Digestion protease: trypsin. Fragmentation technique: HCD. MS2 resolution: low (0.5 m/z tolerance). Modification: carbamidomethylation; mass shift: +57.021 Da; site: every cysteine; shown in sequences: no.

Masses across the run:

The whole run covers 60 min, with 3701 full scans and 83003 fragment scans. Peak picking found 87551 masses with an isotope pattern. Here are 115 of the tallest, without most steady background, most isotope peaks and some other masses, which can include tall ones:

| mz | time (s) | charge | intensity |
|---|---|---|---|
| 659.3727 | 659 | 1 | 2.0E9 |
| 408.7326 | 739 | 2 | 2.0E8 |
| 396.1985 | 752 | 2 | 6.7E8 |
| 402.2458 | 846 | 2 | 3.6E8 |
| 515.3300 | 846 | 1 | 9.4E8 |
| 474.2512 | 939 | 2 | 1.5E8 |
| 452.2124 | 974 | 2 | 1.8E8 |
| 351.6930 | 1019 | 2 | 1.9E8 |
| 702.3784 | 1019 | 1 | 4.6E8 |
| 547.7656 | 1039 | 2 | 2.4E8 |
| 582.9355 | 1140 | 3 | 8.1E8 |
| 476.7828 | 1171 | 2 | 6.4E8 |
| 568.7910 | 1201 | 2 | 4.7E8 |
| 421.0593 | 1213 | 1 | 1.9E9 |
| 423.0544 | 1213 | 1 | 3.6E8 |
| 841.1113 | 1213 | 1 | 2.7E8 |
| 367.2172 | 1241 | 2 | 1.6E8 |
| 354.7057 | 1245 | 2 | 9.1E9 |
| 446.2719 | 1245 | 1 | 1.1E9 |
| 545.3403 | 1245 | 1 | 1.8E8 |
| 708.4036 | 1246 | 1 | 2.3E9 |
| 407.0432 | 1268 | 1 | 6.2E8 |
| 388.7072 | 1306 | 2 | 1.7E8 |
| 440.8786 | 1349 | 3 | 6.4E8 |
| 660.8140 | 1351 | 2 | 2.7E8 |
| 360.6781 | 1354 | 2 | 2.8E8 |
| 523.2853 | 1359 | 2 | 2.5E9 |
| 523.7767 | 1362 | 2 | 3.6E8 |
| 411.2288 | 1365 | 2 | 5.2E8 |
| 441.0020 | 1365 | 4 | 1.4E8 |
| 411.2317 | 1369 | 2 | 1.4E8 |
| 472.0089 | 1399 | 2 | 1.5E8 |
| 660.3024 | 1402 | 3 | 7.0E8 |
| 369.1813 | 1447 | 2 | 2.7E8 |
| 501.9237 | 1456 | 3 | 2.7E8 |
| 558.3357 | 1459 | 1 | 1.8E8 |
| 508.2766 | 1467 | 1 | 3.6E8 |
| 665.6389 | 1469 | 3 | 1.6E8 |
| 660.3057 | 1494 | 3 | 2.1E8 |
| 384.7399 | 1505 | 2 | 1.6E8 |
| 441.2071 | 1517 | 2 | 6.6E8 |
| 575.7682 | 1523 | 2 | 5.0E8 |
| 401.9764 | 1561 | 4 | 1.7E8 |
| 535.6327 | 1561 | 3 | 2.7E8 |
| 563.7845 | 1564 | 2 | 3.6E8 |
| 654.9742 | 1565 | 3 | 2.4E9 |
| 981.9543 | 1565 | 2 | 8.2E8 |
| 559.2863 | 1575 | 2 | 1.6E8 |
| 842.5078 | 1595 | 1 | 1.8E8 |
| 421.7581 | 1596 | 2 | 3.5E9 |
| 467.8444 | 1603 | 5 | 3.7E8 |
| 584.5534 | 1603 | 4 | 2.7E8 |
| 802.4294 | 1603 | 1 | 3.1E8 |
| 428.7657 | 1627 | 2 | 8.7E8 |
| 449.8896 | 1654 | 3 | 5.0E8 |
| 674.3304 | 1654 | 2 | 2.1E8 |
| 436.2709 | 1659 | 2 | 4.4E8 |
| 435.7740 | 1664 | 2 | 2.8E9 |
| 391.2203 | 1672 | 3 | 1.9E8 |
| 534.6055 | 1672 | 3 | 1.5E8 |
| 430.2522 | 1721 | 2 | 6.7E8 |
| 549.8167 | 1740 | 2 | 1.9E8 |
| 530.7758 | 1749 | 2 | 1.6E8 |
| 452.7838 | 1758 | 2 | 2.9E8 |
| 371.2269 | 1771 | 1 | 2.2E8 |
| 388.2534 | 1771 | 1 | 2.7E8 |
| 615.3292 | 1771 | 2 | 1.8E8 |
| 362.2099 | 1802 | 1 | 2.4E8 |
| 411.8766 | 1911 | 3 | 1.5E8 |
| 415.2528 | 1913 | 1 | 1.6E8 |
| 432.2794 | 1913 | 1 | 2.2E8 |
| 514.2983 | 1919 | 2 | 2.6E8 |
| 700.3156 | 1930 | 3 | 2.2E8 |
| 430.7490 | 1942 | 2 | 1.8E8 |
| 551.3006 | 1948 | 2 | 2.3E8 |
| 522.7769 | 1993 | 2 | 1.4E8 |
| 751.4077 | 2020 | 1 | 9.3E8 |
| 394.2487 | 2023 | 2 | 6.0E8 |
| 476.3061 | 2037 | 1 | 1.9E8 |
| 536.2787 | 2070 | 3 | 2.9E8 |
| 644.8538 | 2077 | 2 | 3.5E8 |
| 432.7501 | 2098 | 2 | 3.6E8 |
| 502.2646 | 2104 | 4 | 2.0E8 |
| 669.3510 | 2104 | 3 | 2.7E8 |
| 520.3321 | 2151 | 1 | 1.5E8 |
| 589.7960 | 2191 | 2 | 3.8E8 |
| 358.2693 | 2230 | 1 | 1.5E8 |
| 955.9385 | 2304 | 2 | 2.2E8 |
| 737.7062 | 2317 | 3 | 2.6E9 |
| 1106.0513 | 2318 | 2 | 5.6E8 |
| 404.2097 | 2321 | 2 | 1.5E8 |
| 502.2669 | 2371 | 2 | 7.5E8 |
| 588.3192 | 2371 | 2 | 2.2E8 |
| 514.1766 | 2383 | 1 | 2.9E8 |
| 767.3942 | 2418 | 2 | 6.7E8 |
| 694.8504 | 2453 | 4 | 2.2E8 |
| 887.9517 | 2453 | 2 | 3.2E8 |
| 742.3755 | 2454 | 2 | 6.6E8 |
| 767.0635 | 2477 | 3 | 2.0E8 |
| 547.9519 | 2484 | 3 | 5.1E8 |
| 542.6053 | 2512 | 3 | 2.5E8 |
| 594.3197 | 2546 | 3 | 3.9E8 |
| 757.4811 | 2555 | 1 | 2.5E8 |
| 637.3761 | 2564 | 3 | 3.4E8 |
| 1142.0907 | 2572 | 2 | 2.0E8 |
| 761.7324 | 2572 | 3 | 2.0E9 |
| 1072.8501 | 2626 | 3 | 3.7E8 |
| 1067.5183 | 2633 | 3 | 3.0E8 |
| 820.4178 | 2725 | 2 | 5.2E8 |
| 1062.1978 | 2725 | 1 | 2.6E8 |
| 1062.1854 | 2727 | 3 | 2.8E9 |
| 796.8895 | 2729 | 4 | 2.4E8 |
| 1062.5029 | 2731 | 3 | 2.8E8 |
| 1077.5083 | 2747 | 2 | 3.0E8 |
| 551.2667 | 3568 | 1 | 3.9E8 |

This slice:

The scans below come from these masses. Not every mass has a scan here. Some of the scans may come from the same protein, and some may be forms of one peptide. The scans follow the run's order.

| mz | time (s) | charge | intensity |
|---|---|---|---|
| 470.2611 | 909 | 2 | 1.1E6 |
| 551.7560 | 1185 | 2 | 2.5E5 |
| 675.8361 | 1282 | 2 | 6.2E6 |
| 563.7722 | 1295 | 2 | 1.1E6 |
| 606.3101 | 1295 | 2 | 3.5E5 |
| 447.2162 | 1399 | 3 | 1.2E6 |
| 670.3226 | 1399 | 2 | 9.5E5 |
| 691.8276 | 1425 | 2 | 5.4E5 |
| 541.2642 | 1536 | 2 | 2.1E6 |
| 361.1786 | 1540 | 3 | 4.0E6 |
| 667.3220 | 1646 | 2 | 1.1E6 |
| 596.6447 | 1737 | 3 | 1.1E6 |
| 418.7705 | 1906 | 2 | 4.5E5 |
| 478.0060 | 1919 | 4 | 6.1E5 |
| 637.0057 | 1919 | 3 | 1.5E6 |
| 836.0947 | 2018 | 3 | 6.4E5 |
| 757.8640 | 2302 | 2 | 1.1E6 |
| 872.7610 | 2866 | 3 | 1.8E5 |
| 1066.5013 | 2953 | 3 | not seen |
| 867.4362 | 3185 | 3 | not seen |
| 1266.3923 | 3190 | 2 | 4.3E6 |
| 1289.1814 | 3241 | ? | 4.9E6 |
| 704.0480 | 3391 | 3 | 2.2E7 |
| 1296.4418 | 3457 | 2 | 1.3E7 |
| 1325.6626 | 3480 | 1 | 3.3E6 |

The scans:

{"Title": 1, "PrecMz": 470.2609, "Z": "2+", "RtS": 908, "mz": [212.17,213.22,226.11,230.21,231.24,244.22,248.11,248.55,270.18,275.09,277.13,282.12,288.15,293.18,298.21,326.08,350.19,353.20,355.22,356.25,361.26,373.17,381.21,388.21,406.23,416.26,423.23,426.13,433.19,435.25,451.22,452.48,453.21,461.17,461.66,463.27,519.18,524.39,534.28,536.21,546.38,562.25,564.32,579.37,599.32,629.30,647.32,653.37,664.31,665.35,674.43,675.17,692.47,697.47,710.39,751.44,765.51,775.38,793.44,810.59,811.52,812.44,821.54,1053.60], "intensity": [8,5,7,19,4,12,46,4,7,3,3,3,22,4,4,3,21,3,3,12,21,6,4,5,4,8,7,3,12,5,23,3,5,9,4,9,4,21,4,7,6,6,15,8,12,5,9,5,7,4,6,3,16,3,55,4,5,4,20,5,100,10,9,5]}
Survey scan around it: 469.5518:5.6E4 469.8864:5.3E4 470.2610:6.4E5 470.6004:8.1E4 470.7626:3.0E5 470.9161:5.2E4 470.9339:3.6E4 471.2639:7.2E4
Match: KTGEYLTK [0.99]
Marked peaks: 212.17 is b2-H2O, 230.21 is b2, 248.11 is y2, 270.18 is b3-NH3, 361.26 is y3, 406.23 is y7^2, 416.26 is b4, 461.17 is precursor-H2O^2, 524.39 is y4, 562.25 is b5-NH3, 579.37 is b5, 653.37 is y5, 674.43 is b6-H2O, 692.47 is b6, 710.39 is y6, 765.51 is a7, 775.38 is b7-H2O, 793.44 is b7, 811.52 is y7, 812.44 is y7+i

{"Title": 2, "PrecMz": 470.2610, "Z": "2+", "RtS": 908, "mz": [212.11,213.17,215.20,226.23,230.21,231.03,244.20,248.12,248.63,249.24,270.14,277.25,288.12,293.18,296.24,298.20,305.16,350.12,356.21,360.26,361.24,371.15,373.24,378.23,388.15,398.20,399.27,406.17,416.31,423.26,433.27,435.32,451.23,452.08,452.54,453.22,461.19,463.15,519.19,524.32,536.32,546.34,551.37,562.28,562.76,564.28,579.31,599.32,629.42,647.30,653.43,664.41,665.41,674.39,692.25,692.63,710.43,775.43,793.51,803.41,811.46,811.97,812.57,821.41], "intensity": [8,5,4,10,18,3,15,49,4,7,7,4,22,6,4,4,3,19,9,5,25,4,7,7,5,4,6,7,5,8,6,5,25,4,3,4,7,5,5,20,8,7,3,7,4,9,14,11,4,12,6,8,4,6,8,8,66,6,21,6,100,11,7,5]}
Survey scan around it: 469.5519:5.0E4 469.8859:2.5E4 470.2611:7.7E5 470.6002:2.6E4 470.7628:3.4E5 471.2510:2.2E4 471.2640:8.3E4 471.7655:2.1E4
The same precursor as scan 1 and at about the same time. Recurring here: that scan's b5, b7, y2, y3, y4, y5, y6 and y7.
Match: KTGEYLTK [0.99]
Marked peaks: 212.11 is b2-H2O, 230.21 is b2, 248.12 is y2, 270.14 is b3-NH3, 361.24 is y3, 398.20 is b4-H2O, 399.27 is b4-NH3, 416.31 is b4, 524.32 is y4, 562.28 is b5-NH3, 579.31 is b5, 653.43 is y5, 664.41 is a6, 674.39 is b6-H2O, 710.43 is y6, 775.43 is b7-H2O, 793.51 is b7, 811.46 is y7

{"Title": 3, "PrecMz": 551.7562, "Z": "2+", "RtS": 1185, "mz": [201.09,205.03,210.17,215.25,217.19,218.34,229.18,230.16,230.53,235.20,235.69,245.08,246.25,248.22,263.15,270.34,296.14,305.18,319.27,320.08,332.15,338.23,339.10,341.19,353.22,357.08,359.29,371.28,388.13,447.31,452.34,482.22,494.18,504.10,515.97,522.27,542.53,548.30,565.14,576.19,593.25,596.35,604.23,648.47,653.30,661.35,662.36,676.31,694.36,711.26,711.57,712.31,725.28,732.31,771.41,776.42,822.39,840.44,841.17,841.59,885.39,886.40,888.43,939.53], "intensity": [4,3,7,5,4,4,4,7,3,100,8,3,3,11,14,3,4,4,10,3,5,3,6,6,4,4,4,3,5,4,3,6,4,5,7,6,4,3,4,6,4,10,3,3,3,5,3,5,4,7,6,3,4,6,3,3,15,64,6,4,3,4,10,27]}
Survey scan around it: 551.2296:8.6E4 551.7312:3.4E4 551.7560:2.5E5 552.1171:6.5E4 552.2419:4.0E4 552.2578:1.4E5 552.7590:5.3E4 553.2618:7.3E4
Match: YVEDNYTAK [0.99]
Marked peaks: 235.20 is a2, 263.15 is b2, 319.27 is y3, 482.22 is y4, 596.35 is y5, 604.23 is b5-NH3, 694.36 is y6-NH3, 822.39 is y7-H2O, 840.44 is y7, 885.39 is b7, 939.53 is y8

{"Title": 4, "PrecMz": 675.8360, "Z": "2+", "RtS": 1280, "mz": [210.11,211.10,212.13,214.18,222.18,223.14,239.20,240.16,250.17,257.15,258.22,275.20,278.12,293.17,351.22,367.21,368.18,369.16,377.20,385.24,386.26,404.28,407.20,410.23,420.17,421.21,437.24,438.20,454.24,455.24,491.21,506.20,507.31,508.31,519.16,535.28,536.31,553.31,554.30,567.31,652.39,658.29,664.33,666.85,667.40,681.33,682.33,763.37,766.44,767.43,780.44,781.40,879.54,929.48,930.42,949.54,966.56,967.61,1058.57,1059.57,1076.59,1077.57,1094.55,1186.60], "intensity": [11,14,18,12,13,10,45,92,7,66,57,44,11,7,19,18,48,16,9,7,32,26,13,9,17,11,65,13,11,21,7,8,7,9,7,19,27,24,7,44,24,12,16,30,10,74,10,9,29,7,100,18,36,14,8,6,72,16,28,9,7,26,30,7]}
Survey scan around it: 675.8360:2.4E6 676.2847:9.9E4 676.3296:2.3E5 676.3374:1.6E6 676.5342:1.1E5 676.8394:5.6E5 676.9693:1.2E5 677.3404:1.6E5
Match: QQQSVVNYEQK [0.99]
Marked peaks: 239.20 is b2-H2O, 240.16 is b2-NH3, 257.15 is b2, 275.20 is y2, 367.21 is b3-H2O, 368.18 is b3-NH3, 369.16 is b3-NH3+i, 385.24 is b3, 386.26 is y3-H2O, 404.28 is y3, 454.24 is b4-H2O, 455.24 is b4-NH3, 553.31 is b5-H2O, 567.31 is y4, 652.39 is b6-H2O, 664.33 is y5-NH3, 666.85 is precursor-H2O^2, 681.33 is y5, 682.33 is y5+i, 763.37 is y6-NH3, 766.44 is b7-H2O, 780.44 is y6, 781.40 is y6+i, 879.54 is y7, 929.48 is b8-H2O, 949.54 is y8-NH3, 966.56 is y8, 967.61 is y8+i, 1058.57 is b9-H2O, 1059.57 is b9-H2O+i, 1077.57 is y9-NH3, 1094.55 is y9, 1186.60 is b10-H2O

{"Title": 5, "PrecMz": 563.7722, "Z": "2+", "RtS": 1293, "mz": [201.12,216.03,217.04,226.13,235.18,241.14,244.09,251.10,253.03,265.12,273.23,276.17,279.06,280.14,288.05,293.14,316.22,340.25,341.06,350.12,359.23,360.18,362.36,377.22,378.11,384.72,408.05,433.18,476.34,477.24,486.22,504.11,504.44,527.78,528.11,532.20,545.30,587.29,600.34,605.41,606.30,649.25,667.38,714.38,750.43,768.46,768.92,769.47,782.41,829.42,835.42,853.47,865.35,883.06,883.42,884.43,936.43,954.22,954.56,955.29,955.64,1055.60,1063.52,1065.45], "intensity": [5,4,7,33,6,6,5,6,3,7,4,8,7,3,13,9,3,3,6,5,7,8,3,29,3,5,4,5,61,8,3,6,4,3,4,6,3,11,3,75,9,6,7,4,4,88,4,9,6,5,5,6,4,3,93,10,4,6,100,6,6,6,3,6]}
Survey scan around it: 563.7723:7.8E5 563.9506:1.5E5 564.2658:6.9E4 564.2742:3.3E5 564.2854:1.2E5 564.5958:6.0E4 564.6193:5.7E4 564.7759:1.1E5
Match: ATADYEVTRT [0.99]
Marked peaks: 226.13 is b3-H2O, 244.09 is b3, 276.17 is y2, 360.18 is y3-NH3, 377.22 is y3, 378.11 is y3+i, 384.72 is y6^2, 476.34 is y4, 477.24 is y4+i, 587.29 is y5-H2O, 605.41 is y5, 606.30 is y5+i, 768.46 is y6, 883.42 is y7, 884.43 is y7+i, 936.43 is y8-H2O, 954.56 is y8, 1055.60 is y9

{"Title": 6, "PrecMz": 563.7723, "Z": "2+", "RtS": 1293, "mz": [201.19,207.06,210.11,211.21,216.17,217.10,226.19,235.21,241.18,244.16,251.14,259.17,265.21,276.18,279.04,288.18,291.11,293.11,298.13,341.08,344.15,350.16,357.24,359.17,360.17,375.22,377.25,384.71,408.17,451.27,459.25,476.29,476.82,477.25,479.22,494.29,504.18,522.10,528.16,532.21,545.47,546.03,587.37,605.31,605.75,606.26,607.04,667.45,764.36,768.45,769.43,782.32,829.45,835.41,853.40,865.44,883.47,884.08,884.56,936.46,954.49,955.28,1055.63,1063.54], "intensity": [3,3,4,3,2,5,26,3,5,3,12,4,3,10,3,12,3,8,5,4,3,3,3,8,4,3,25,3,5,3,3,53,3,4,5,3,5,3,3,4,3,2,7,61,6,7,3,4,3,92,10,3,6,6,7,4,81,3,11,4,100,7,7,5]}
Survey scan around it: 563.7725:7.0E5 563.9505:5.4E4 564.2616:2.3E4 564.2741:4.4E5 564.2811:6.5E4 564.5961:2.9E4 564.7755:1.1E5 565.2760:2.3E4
Same precursor as scan 5 and at about the same time. Recurring here: that scan's y3, y4, y5, y6, y6^2, y7, y8 and y9.
Match: ATADYEVTRT [0.99]
Marked peaks: 216.17 is a3, 226.19 is b3-H2O, 244.16 is b3, 259.17 is y2-NH3, 276.18 is y2, 359.17 is b4, 377.25 is y3, 384.71 is y6^2, 459.25 is y4-NH3, 476.29 is y4, 494.29 is a5, 587.37 is y5-H2O, 605.31 is y5, 768.45 is y6, 769.43 is y6+i, 865.44 is y7-H2O, 883.47 is y7, 936.46 is y8-H2O, 954.49 is y8, 1055.63 is y9

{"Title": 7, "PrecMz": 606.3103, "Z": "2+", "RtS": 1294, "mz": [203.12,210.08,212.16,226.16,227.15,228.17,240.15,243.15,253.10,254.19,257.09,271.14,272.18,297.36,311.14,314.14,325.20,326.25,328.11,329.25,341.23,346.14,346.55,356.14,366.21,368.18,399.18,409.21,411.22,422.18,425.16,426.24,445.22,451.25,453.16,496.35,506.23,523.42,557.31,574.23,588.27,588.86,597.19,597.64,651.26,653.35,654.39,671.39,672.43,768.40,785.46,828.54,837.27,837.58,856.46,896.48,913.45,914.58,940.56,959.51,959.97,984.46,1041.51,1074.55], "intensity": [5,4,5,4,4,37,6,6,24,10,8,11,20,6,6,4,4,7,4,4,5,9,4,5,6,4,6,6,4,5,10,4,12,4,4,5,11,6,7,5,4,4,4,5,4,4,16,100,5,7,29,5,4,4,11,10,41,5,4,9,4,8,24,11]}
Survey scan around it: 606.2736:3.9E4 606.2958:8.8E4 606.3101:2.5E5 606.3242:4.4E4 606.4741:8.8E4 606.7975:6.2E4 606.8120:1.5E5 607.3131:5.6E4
Match: GLGAGANPEVGRN [0.99]
Marked peaks: 210.08 is b3-H2O, 228.17 is b3, 271.14 is a4 or y2-H2O, 272.18 is y2-NH3, 346.14 is y3, 356.14 is b5, 409.21 is b6-H2O, 445.22 is y4, 557.31 is y5-NH3, 574.23 is y5, 653.35 is y6-H2O, 654.39 is y6-NH3, 671.39 is y6, 672.43 is y6+i, 768.40 is y7-NH3, 785.46 is y7, 856.46 is y8, 896.48 is y9-NH3, 913.45 is y9, 914.58 is y9+i, 984.46 is y10, 1041.51 is y11

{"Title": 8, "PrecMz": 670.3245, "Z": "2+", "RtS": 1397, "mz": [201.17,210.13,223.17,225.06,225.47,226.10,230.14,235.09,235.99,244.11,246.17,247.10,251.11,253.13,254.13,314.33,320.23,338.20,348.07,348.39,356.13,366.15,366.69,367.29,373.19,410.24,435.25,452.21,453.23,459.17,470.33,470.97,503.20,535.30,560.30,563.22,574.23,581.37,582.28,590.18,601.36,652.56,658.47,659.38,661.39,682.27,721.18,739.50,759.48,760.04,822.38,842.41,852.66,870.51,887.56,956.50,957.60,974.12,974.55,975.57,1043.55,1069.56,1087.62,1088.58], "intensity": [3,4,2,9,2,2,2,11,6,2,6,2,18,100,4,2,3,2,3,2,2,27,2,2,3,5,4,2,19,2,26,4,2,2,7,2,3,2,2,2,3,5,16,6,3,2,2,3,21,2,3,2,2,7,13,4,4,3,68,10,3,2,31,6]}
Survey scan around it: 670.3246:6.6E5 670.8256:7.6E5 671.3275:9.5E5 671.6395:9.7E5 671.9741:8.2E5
Match: DHISQTGMPPTR [0.99]
Marked peaks: 225.06 is a2, 235.09 is b2-H2O, 253.13 is b2, 338.20 is a3, 366.15 is b3, 373.19 is y3, 435.25 is b4-H2O, 453.23 is b4, 470.33 is y4, 581.37 is b5, 601.36 is y5, 658.47 is y6, 659.38 is y6+i, 661.39 is precursor-H2O^2, 682.27 is b6, 739.50 is b7, 759.48 is y7, 887.56 is y8, 956.50 is y9-H2O, 957.60 is y9-NH3, 974.55 is y9, 975.57 is y9+i, 1087.62 is y10, 1088.58 is y10+i

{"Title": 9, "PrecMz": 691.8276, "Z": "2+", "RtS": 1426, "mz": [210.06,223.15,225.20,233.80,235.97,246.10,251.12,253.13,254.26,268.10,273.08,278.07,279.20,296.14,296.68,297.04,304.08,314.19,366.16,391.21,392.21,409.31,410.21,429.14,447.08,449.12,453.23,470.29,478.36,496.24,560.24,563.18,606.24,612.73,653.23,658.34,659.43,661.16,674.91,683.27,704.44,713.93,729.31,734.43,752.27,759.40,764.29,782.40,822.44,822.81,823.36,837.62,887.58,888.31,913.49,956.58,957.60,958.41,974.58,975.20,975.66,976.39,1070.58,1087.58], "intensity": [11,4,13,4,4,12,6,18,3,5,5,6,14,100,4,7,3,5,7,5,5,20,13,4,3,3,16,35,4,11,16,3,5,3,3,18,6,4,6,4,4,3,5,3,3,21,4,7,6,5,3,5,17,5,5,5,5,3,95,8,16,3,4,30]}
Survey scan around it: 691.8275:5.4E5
Relative to scan 8, the neutral mass is about 43.01 Da heavier. The peaks in common include that scan's y4, y6, y7, y8, y9 and y10. Shifted by that mass: scan 8's b2 to 296.14, b3 to 409.31, b4 to 496.24, b7 to 782.40.
Match: [Carbamyl]-DHISQTGMPPTR [0.85]; or other [0.15]
Marked peaks: 268.10 is a2, 278.07 is b2-H2O, 296.14 is b2, 391.21 is b3-H2O, 409.31 is b3, 453.23 is y4-NH3, 470.29 is y4, 478.36 is b4-H2O, 496.24 is b4, 606.24 is b5-H2O, 658.34 is y6, 659.43 is y6+i, 759.40 is y7, 764.29 is b7-H2O, 782.40 is b7, 887.58 is y8, 913.49 is b8, 956.58 is y9-H2O, 974.58 is y9, 1070.58 is y10-NH3, 1087.58 is y10

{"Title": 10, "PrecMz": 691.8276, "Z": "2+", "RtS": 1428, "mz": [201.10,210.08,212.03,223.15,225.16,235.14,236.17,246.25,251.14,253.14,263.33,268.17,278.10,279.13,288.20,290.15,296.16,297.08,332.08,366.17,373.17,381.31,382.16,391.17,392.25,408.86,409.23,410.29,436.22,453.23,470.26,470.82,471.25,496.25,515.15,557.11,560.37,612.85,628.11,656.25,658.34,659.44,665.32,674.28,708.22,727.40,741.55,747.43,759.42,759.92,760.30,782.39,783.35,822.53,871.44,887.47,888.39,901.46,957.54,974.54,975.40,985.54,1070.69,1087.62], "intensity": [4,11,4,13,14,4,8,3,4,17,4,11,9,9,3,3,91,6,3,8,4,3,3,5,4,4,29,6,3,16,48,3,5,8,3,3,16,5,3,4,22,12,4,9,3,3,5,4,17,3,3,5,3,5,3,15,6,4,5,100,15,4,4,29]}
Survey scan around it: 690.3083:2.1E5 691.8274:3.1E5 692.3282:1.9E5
The same precursor as scan 9 and at about the same time. Recurring here: scan 9's b4, b7, y4, y6, y7, y8, y9 and y10.
Match: [Carbamyl]-DHISQTGMPPTR [0.85]; or other [0.15]
Marked peaks: 268.17 is a2, 278.10 is b2-H2O, 296.16 is b2, 373.17 is y3, 381.31 is a3, 391.17 is b3-H2O, 409.23 is b3, 410.29 is b3+i, 453.23 is y4-NH3, 470.26 is y4, 496.25 is b4, 612.85 is y11^2, 658.34 is y6, 659.44 is y6+i, 759.42 is y7, 782.39 is b7, 887.47 is y8, 888.39 is y8+i, 957.54 is y9-NH3, 974.54 is y9, 975.40 is y9+i, 1087.62 is y10

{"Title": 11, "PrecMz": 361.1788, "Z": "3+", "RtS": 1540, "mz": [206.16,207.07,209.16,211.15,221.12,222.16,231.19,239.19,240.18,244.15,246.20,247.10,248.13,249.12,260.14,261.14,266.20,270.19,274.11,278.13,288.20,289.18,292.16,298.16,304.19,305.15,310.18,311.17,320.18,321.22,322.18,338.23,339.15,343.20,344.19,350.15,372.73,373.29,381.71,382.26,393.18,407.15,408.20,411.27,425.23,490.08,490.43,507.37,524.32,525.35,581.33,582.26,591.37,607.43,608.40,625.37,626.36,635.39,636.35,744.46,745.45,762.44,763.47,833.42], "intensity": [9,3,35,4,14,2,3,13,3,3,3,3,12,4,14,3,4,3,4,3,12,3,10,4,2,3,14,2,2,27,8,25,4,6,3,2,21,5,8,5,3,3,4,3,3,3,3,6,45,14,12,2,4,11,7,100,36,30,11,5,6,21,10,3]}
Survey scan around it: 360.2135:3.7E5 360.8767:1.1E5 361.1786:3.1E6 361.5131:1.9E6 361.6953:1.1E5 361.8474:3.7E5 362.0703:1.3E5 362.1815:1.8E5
Match: FTAHTWYR [0.99]
Marked peaks: 221.12 is a2, 231.19 is b2-H2O, 292.16 is a3, 321.22 is y2-NH3, 338.23 is y2, 372.73 is b6^2 or y5-H2O^2, 381.71 is y5^2, 524.32 is y3, 525.35 is y3+i, 625.37 is y4, 626.36 is y4+i, 762.44 is y5, 763.47 is y5+i, 833.42 is y6

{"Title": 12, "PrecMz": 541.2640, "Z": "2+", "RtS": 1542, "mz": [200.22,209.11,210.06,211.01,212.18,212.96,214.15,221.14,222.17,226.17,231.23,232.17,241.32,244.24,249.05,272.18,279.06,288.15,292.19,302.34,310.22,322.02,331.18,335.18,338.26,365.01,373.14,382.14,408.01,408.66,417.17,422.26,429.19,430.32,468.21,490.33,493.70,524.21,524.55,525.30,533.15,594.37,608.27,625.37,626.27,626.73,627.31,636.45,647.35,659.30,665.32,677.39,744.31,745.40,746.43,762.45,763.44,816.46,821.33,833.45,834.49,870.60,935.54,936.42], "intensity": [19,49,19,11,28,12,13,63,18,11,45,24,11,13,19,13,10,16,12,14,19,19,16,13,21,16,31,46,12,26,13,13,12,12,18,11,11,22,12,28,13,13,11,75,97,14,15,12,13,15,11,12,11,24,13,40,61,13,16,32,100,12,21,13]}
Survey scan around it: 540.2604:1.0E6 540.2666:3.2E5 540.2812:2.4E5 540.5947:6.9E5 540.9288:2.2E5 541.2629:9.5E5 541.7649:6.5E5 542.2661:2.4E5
The same neutral mass as scan 11, in a different charge state and at about the same time. Shared peaks include scan 11's y2, y3, y4, y5, y5^2 and y6.
Match: FTAHTWYR [0.98]
Marked peaks: 221.14 is a2, 231.23 is b2-H2O, 249.05 is b2, 292.19 is a3, 338.26 is y2, 382.14 is y5^2, 524.21 is y3, 625.37 is y4, 744.31 is b6, 745.40 is y5-NH3, 746.43 is y5-NH3+i, 762.45 is y5, 816.46 is y6-NH3, 833.45 is y6

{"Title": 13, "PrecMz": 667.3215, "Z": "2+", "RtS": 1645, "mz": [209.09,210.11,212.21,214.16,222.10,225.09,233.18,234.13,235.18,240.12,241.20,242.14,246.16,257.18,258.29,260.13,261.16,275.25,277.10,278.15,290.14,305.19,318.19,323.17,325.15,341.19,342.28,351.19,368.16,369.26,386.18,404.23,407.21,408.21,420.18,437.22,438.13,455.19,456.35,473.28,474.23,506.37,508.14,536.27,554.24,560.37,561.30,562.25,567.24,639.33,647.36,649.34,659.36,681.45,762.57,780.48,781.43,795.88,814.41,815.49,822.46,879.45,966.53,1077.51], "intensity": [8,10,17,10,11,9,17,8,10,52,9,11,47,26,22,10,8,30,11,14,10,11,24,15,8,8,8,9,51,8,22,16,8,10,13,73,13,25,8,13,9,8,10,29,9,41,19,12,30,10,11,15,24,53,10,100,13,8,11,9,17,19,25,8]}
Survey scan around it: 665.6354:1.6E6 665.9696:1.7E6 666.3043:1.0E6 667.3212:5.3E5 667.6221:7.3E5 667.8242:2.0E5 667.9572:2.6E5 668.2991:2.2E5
Against scan 4, the neutral mass is about 17.03 Da lighter. Recurring here: scan 4's y2, y3, y4, y5, y6, y7 and y8. Moved by the same mass: scan 4's b2 to 240.12, b3 to 368.16.
Match: [Gln->pyro-Glu]-QQQSVVNYEQK [0.99]
Marked peaks: 212.21 is a2, 222.10 is b2-H2O, 240.12 is b2, 257.18 is y2-H2O, 275.25 is y2, 341.19 is y5^2, 351.19 is b3-NH3, 368.16 is b3, 369.26 is b3+i, 386.18 is y3-H2O, 404.23 is y3, 437.22 is b4-H2O, 455.19 is b4, 456.35 is b4+i, 536.27 is b5-H2O, 554.24 is b5, 567.24 is y4, 681.45 is y5, 780.48 is y6, 781.43 is y6+i, 879.45 is y7, 966.53 is y8, 1077.51 is y9-NH3

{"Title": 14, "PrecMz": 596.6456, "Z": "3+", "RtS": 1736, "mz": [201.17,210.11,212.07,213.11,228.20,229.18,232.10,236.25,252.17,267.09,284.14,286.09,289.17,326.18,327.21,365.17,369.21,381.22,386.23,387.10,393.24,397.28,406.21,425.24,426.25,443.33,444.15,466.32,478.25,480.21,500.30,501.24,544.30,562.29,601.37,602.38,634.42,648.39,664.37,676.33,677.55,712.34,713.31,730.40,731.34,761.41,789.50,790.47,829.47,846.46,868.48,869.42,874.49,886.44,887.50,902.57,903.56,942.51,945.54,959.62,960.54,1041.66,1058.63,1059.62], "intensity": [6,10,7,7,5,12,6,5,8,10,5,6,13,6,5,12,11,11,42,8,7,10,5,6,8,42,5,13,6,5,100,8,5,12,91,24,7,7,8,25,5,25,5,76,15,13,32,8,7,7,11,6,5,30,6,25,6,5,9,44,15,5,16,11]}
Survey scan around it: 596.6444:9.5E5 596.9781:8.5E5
Match: Q[Deamidated]VDM[Oxidation]AARLGVSQPTVAK [0.55]; or other [0.45]
Marked peaks: 212.07 is b2-NH3, 229.18 is b2, 326.18 is b3-H2O, 386.23 is y11^3, 500.30 is y10^2, 544.30 is b5-H2O, 562.29 is b5, 712.34 is y7-H2O, 713.31 is y7-H2O+i, 730.40 is y7, 731.34 is y7+i, 761.41 is a7, 789.50 is b7, 790.47 is b7+i, 829.47 is y8, 886.44 is y9, 887.50 is y9+i, 902.57 is b8, 903.56 is b8+i, 942.51 is b9-NH3, 959.62 is b9, 960.54 is b9+i, 1058.63 is b10, 1059.62 is b10+i

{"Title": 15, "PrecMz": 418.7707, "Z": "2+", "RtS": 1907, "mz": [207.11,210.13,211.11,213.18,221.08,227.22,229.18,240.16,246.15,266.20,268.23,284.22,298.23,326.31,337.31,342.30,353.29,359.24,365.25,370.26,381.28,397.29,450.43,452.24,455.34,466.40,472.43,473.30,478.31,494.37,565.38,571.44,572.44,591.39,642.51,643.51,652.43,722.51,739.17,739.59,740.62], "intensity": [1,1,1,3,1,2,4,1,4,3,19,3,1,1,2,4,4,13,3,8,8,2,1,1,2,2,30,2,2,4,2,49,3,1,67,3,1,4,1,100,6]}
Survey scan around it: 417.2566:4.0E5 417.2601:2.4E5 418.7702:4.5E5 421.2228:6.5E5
Match: PPAVLLAR [0.99]
Marked peaks: 229.18 is y2-NH3, 246.15 is y2, 266.20 is b3, 337.31 is a4, 342.30 is y3-NH3, 359.24 is y3, 365.25 is b4, 370.26 is y7^2, 455.34 is y4-NH3, 472.43 is y4, 473.30 is y4+i, 478.31 is b5, 571.44 is y5, 572.44 is y5+i, 591.39 is b6, 642.51 is y6, 643.51 is y6+i, 722.51 is y7-NH3, 739.59 is y7, 740.62 is y7+i

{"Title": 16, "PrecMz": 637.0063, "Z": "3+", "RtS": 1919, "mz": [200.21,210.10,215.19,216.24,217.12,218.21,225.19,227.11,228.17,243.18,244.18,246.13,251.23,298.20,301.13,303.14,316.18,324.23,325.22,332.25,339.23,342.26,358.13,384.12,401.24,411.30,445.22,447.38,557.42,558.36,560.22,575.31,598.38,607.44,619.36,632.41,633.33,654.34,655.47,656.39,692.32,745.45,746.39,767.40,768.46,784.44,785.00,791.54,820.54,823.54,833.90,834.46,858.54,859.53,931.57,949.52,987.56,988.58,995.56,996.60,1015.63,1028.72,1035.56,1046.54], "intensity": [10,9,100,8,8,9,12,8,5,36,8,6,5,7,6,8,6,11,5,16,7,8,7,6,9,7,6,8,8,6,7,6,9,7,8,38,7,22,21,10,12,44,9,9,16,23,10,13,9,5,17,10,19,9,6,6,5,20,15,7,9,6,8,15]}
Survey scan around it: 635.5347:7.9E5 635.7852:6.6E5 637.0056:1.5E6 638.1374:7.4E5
Match: EIVSELN[Deamidated]KHIIGQDNAK [0.85]; or other [0.15]
Marked peaks: 200.21 is y2-H2O, 215.19 is a2, 218.21 is y2, 225.19 is b2-H2O, 243.18 is b2, 324.23 is b3-H2O, 332.25 is y3, 342.26 is b3, 411.30 is b4-H2O, 447.38 is y4, 557.42 is y5-H2O, 575.31 is y5, 632.41 is y6, 633.33 is y6+i, 745.45 is y7, 746.39 is y7+i, 768.46 is b7-H2O, 784.44 is y14^2, 833.90 is y15^2, 858.54 is y8, 859.53 is y8+i, 995.56 is y9, 996.60 is y9+i

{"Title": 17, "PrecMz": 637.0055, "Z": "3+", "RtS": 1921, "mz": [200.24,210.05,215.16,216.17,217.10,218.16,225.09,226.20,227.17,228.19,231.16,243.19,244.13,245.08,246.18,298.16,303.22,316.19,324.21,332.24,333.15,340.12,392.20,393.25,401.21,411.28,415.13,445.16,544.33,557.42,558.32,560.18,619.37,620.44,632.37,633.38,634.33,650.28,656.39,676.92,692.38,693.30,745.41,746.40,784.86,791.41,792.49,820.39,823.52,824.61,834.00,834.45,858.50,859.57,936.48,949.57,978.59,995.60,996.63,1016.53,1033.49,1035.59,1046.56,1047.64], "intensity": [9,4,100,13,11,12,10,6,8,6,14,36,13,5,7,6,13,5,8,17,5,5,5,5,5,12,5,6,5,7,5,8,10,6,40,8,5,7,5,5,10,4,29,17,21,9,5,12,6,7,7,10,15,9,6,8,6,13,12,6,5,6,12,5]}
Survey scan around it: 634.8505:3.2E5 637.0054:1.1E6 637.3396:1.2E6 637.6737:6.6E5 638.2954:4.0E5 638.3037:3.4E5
The same precursor as scan 16 and at about the same time. Shared peaks include that scan's y2, y3, y6, y7, y8, y9, y14^2 and y15^2.
Match: EIVSELN[Deamidated]KHIIGQDNAK [0.90]
Marked peaks: 200.24 is y2-H2O, 215.16 is a2, 218.16 is y2, 225.09 is b2-H2O, 243.19 is b2, 324.21 is b3-H2O, 332.24 is y3, 411.28 is b4-H2O, 632.37 is y6, 633.38 is y6+i, 745.41 is y7, 746.40 is y7+i, 784.86 is y14^2, 834.00 is y15^2, 858.50 is y8, 859.57 is y8+i, 978.59 is y9-NH3, 995.60 is y9

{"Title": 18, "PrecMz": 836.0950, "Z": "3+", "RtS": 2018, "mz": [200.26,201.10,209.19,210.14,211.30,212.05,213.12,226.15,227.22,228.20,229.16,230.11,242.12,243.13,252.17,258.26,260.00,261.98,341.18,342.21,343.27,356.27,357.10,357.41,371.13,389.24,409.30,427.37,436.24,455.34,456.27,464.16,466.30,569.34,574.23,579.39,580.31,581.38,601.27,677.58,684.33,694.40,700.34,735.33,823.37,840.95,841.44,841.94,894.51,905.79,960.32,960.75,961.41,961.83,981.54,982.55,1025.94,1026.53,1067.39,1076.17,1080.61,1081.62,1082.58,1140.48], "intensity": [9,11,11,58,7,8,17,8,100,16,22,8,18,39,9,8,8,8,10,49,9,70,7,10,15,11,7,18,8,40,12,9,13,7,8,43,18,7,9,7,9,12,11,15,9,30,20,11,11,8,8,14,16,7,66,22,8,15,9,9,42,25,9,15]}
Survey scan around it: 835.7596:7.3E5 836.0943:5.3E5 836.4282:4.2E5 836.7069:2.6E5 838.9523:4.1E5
Match: ILEVLQEPDN[Deamidated]HHVSAEDLYKR [0.55]; or ILEVLQEPDNHHVSAEDLYKR via the M+1 peak [0.40]
Marked peaks for the leading candidate: 209.19 is b2-H2O, 227.22 is b2, 356.27 is b3, 357.10 is b3+i, 427.37 is a4, 455.34 is b4, 456.27 is b4+i, 466.30 is y3, 579.39 is y4, 580.31 is y4+i, 694.40 is y5, 735.33 is y12^2, 823.37 is y6, 841.44 is y14^2, 894.51 is y7, 905.79 is y15^2, 981.54 is y8, 982.55 is y8+i, 1026.53 is y17^2, 1076.17 is y18^2, 1080.61 is y9, 1081.62 is y9+i, 1140.48 is y19^2

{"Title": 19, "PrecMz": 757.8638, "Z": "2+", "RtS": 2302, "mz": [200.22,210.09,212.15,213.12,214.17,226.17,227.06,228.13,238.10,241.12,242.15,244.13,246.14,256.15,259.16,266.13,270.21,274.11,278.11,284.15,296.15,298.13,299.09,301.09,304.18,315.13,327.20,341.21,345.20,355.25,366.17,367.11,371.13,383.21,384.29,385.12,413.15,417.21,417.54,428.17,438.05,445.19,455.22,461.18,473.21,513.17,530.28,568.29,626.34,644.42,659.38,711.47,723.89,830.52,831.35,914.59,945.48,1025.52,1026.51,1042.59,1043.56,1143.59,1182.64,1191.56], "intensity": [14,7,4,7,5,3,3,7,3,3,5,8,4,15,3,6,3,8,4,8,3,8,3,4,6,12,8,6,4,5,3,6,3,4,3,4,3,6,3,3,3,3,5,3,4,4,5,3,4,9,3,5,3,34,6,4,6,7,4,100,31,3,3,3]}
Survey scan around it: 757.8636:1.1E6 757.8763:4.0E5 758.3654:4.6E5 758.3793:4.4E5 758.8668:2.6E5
Match: AQDGTPDWNIIER [0.99]
Marked peaks: 200.22 is b2, 298.13 is b3-NH3, 304.18 is y2, 315.13 is b3, 355.25 is b4-NH3, 417.21 is y3, 445.19 is a5, 455.22 is b5-H2O, 473.21 is b5, 530.28 is y4, 626.34 is y5-H2O, 644.42 is y5, 830.52 is y6, 831.35 is y6+i, 945.48 is y7, 1025.52 is y8-NH3, 1026.51 is y8-NH3+i, 1042.59 is y8, 1043.56 is y8+i, 1143.59 is y9, 1182.64 is y10-H2O

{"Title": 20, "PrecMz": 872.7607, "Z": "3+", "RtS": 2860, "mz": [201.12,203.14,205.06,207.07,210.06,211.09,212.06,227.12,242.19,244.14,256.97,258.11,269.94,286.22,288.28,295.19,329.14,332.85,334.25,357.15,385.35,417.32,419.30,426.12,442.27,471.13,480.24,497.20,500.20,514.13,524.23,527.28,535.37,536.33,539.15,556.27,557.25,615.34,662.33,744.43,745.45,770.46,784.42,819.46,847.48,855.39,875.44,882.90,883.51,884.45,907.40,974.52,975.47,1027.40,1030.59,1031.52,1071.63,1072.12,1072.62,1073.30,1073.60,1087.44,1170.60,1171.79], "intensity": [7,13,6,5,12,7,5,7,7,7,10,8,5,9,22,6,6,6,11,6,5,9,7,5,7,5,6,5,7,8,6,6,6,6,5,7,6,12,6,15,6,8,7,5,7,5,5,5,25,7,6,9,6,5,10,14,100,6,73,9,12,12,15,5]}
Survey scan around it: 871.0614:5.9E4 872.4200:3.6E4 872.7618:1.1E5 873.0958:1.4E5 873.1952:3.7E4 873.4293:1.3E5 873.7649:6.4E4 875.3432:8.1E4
Match: LHNM[Oxidation]EELFGEVMVPTEEVVEIR [0.98]
Marked peaks: 256.97 is b4^2, 288.28 is y2, 417.32 is y3, 442.27 is b7^2, 615.34 is y5, 744.43 is y6, 745.45 is y6+i, 770.46 is b6, 883.51 is b7, 884.45 is b7+i, 974.52 is y8, 975.47 is y8+i, 1030.59 is b8, 1071.63 is y9, 1087.44 is b9, 1170.60 is y10, 1171.79 is y10+i

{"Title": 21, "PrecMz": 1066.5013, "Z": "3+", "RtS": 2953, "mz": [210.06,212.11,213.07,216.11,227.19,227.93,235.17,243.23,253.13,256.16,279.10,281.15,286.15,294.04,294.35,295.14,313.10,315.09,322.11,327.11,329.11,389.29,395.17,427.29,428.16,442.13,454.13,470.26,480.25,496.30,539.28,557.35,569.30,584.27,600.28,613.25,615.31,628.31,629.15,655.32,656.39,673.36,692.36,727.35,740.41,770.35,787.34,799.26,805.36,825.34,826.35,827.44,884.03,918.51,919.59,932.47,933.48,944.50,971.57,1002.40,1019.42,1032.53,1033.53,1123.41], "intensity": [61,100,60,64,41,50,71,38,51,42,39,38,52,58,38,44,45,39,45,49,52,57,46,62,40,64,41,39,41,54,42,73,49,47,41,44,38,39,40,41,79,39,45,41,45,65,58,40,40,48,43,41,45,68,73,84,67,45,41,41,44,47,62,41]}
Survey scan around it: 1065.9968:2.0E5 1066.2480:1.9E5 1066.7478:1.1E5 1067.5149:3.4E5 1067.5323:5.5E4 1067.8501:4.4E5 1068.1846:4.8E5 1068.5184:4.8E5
Match: NVGSFDNSDENVGSGMVGAPACGDVMKLQIK via the M+1 peak [0.30]; or other [0.70]
Marked peaks: 243.23 is a3, 740.41 is b15^2, 884.03 is b18^2, 919.59 is b19^2

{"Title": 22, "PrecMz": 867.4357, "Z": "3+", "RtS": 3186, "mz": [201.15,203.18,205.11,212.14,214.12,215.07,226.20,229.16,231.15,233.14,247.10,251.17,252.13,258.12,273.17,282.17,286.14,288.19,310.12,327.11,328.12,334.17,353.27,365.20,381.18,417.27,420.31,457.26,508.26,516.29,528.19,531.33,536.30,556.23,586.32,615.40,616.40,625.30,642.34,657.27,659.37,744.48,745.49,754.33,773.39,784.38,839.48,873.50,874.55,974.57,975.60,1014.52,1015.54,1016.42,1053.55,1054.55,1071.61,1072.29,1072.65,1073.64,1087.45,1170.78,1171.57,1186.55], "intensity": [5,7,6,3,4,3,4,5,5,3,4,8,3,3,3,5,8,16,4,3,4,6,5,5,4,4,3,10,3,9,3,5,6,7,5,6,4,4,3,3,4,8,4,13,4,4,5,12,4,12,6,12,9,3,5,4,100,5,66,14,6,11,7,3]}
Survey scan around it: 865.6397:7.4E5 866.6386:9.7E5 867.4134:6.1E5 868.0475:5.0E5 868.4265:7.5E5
Against scan 20, this peptide measures about 15.98 Da lighter. Shared peaks include that scan's y2, y3, y5, y6, y8, y9 and y10. Shifted by that mass: that scan's b6 to 754.33, b8 to 1014.52.
Match: LHNMEELFGEVMVPTEEVVEIR [0.90]
Marked peaks: 233.14 is b2-H2O, 251.17 is b2, 288.19 is y2, 365.20 is b3, 417.27 is y3, 516.29 is y4, 615.40 is y5, 625.30 is b5, 744.48 is y6, 745.49 is y6+i, 754.33 is b6, 839.48 is a7, 873.50 is y7, 874.55 is y7+i, 974.57 is y8, 975.60 is y8+i, 1014.52 is b8, 1015.54 is b8+i, 1071.61 is y9, 1170.78 is y10

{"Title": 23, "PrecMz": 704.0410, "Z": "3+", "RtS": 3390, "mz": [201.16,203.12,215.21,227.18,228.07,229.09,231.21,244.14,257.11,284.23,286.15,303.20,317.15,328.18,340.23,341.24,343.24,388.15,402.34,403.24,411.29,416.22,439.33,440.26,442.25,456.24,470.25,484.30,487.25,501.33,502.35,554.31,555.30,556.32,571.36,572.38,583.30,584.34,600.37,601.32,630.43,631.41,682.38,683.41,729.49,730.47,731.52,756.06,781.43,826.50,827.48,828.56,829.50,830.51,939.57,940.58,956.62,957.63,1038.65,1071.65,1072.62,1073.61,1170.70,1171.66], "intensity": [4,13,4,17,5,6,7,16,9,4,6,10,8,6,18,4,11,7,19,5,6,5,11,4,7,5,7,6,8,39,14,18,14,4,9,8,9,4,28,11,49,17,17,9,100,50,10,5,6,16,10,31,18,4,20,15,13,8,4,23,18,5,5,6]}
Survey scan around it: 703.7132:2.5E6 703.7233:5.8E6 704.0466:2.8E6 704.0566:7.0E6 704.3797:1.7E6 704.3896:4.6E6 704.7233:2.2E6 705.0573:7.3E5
Match: VMGQALPELVDQ[Deamidated]VVEVVQR [0.85]; or VMGQALPELVDQVVEVVQ[Deamidated]R [0.05]
Too few site-determining ions to place the modification firmly.
Marked peaks for the leading candidate: 203.12 is a2, 231.21 is b2, 286.15 is y2-NH3, 303.20 is y2, 402.34 is y3, 403.24 is y3+i, 416.22 is b4, 484.30 is y4-NH3, 487.25 is b5, 501.33 is y4, 502.35 is y4+i, 583.30 is b6-NH3, 584.34 is b6-NH3+i, 600.37 is b6, 601.32 is b6+i, 630.43 is y5, 631.41 is y5+i, 682.38 is b13-H2O^2, 729.49 is y6, 730.47 is y6+i, 756.06 is y13^2, 826.50 is b8, 827.48 is b8+i, 828.56 is y7, 829.50 is y7+i, 939.57 is b9, 1038.65 is b10, 1171.66 is y10

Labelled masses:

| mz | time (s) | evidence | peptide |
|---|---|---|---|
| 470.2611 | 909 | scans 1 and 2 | KTGEYLTK |
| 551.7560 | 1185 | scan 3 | YVEDNYTAK |
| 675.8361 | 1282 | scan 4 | QQQSVVNYEQK |
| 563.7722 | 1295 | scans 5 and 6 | ATADYEVTRT |
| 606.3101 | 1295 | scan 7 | GLGAGANPEVGRN |
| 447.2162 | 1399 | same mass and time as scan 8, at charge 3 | DHISQTGMPPTR |
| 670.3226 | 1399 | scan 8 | DHISQTGMPPTR |
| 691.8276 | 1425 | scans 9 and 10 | [Carbamyl]-DHISQTGMPPTR |
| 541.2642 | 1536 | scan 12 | FTAHTWYR |
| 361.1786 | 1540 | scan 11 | FTAHTWYR |
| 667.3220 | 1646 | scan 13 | [Gln->pyro-Glu]-QQQSVVNYEQK |
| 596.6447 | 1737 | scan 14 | Q[Deamidated]VDM[Oxidation]AARLGVSQPTVAK (uncertain) |
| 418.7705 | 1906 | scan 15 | PPAVLLAR |
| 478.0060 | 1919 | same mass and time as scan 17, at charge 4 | EIVSELN[Deamidated]KHIIGQDNAK |
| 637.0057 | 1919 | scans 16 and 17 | EIVSELN[Deamidated]KHIIGQDNAK |
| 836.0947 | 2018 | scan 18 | ILEVLQEPDN[Deamidated]HHVSAEDLYKR (modification uncertain) |
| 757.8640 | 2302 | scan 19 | AQDGTPDWNIIER |
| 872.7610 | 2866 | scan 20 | LHNM[Oxidation]EELFGEVMVPTEEVVEIR |
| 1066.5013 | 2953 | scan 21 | NVGSFDNSDENVGSGMVGAPACGDVMKLQIK via the M+1 peak (only a guess) |
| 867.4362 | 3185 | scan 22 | LHNMEELFGEVMVPTEEVVEIR |
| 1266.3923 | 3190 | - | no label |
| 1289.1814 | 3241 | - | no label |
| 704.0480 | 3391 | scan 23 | VMGQALPELVDQ[Deamidated]VVEVVQR (site uncertain) |
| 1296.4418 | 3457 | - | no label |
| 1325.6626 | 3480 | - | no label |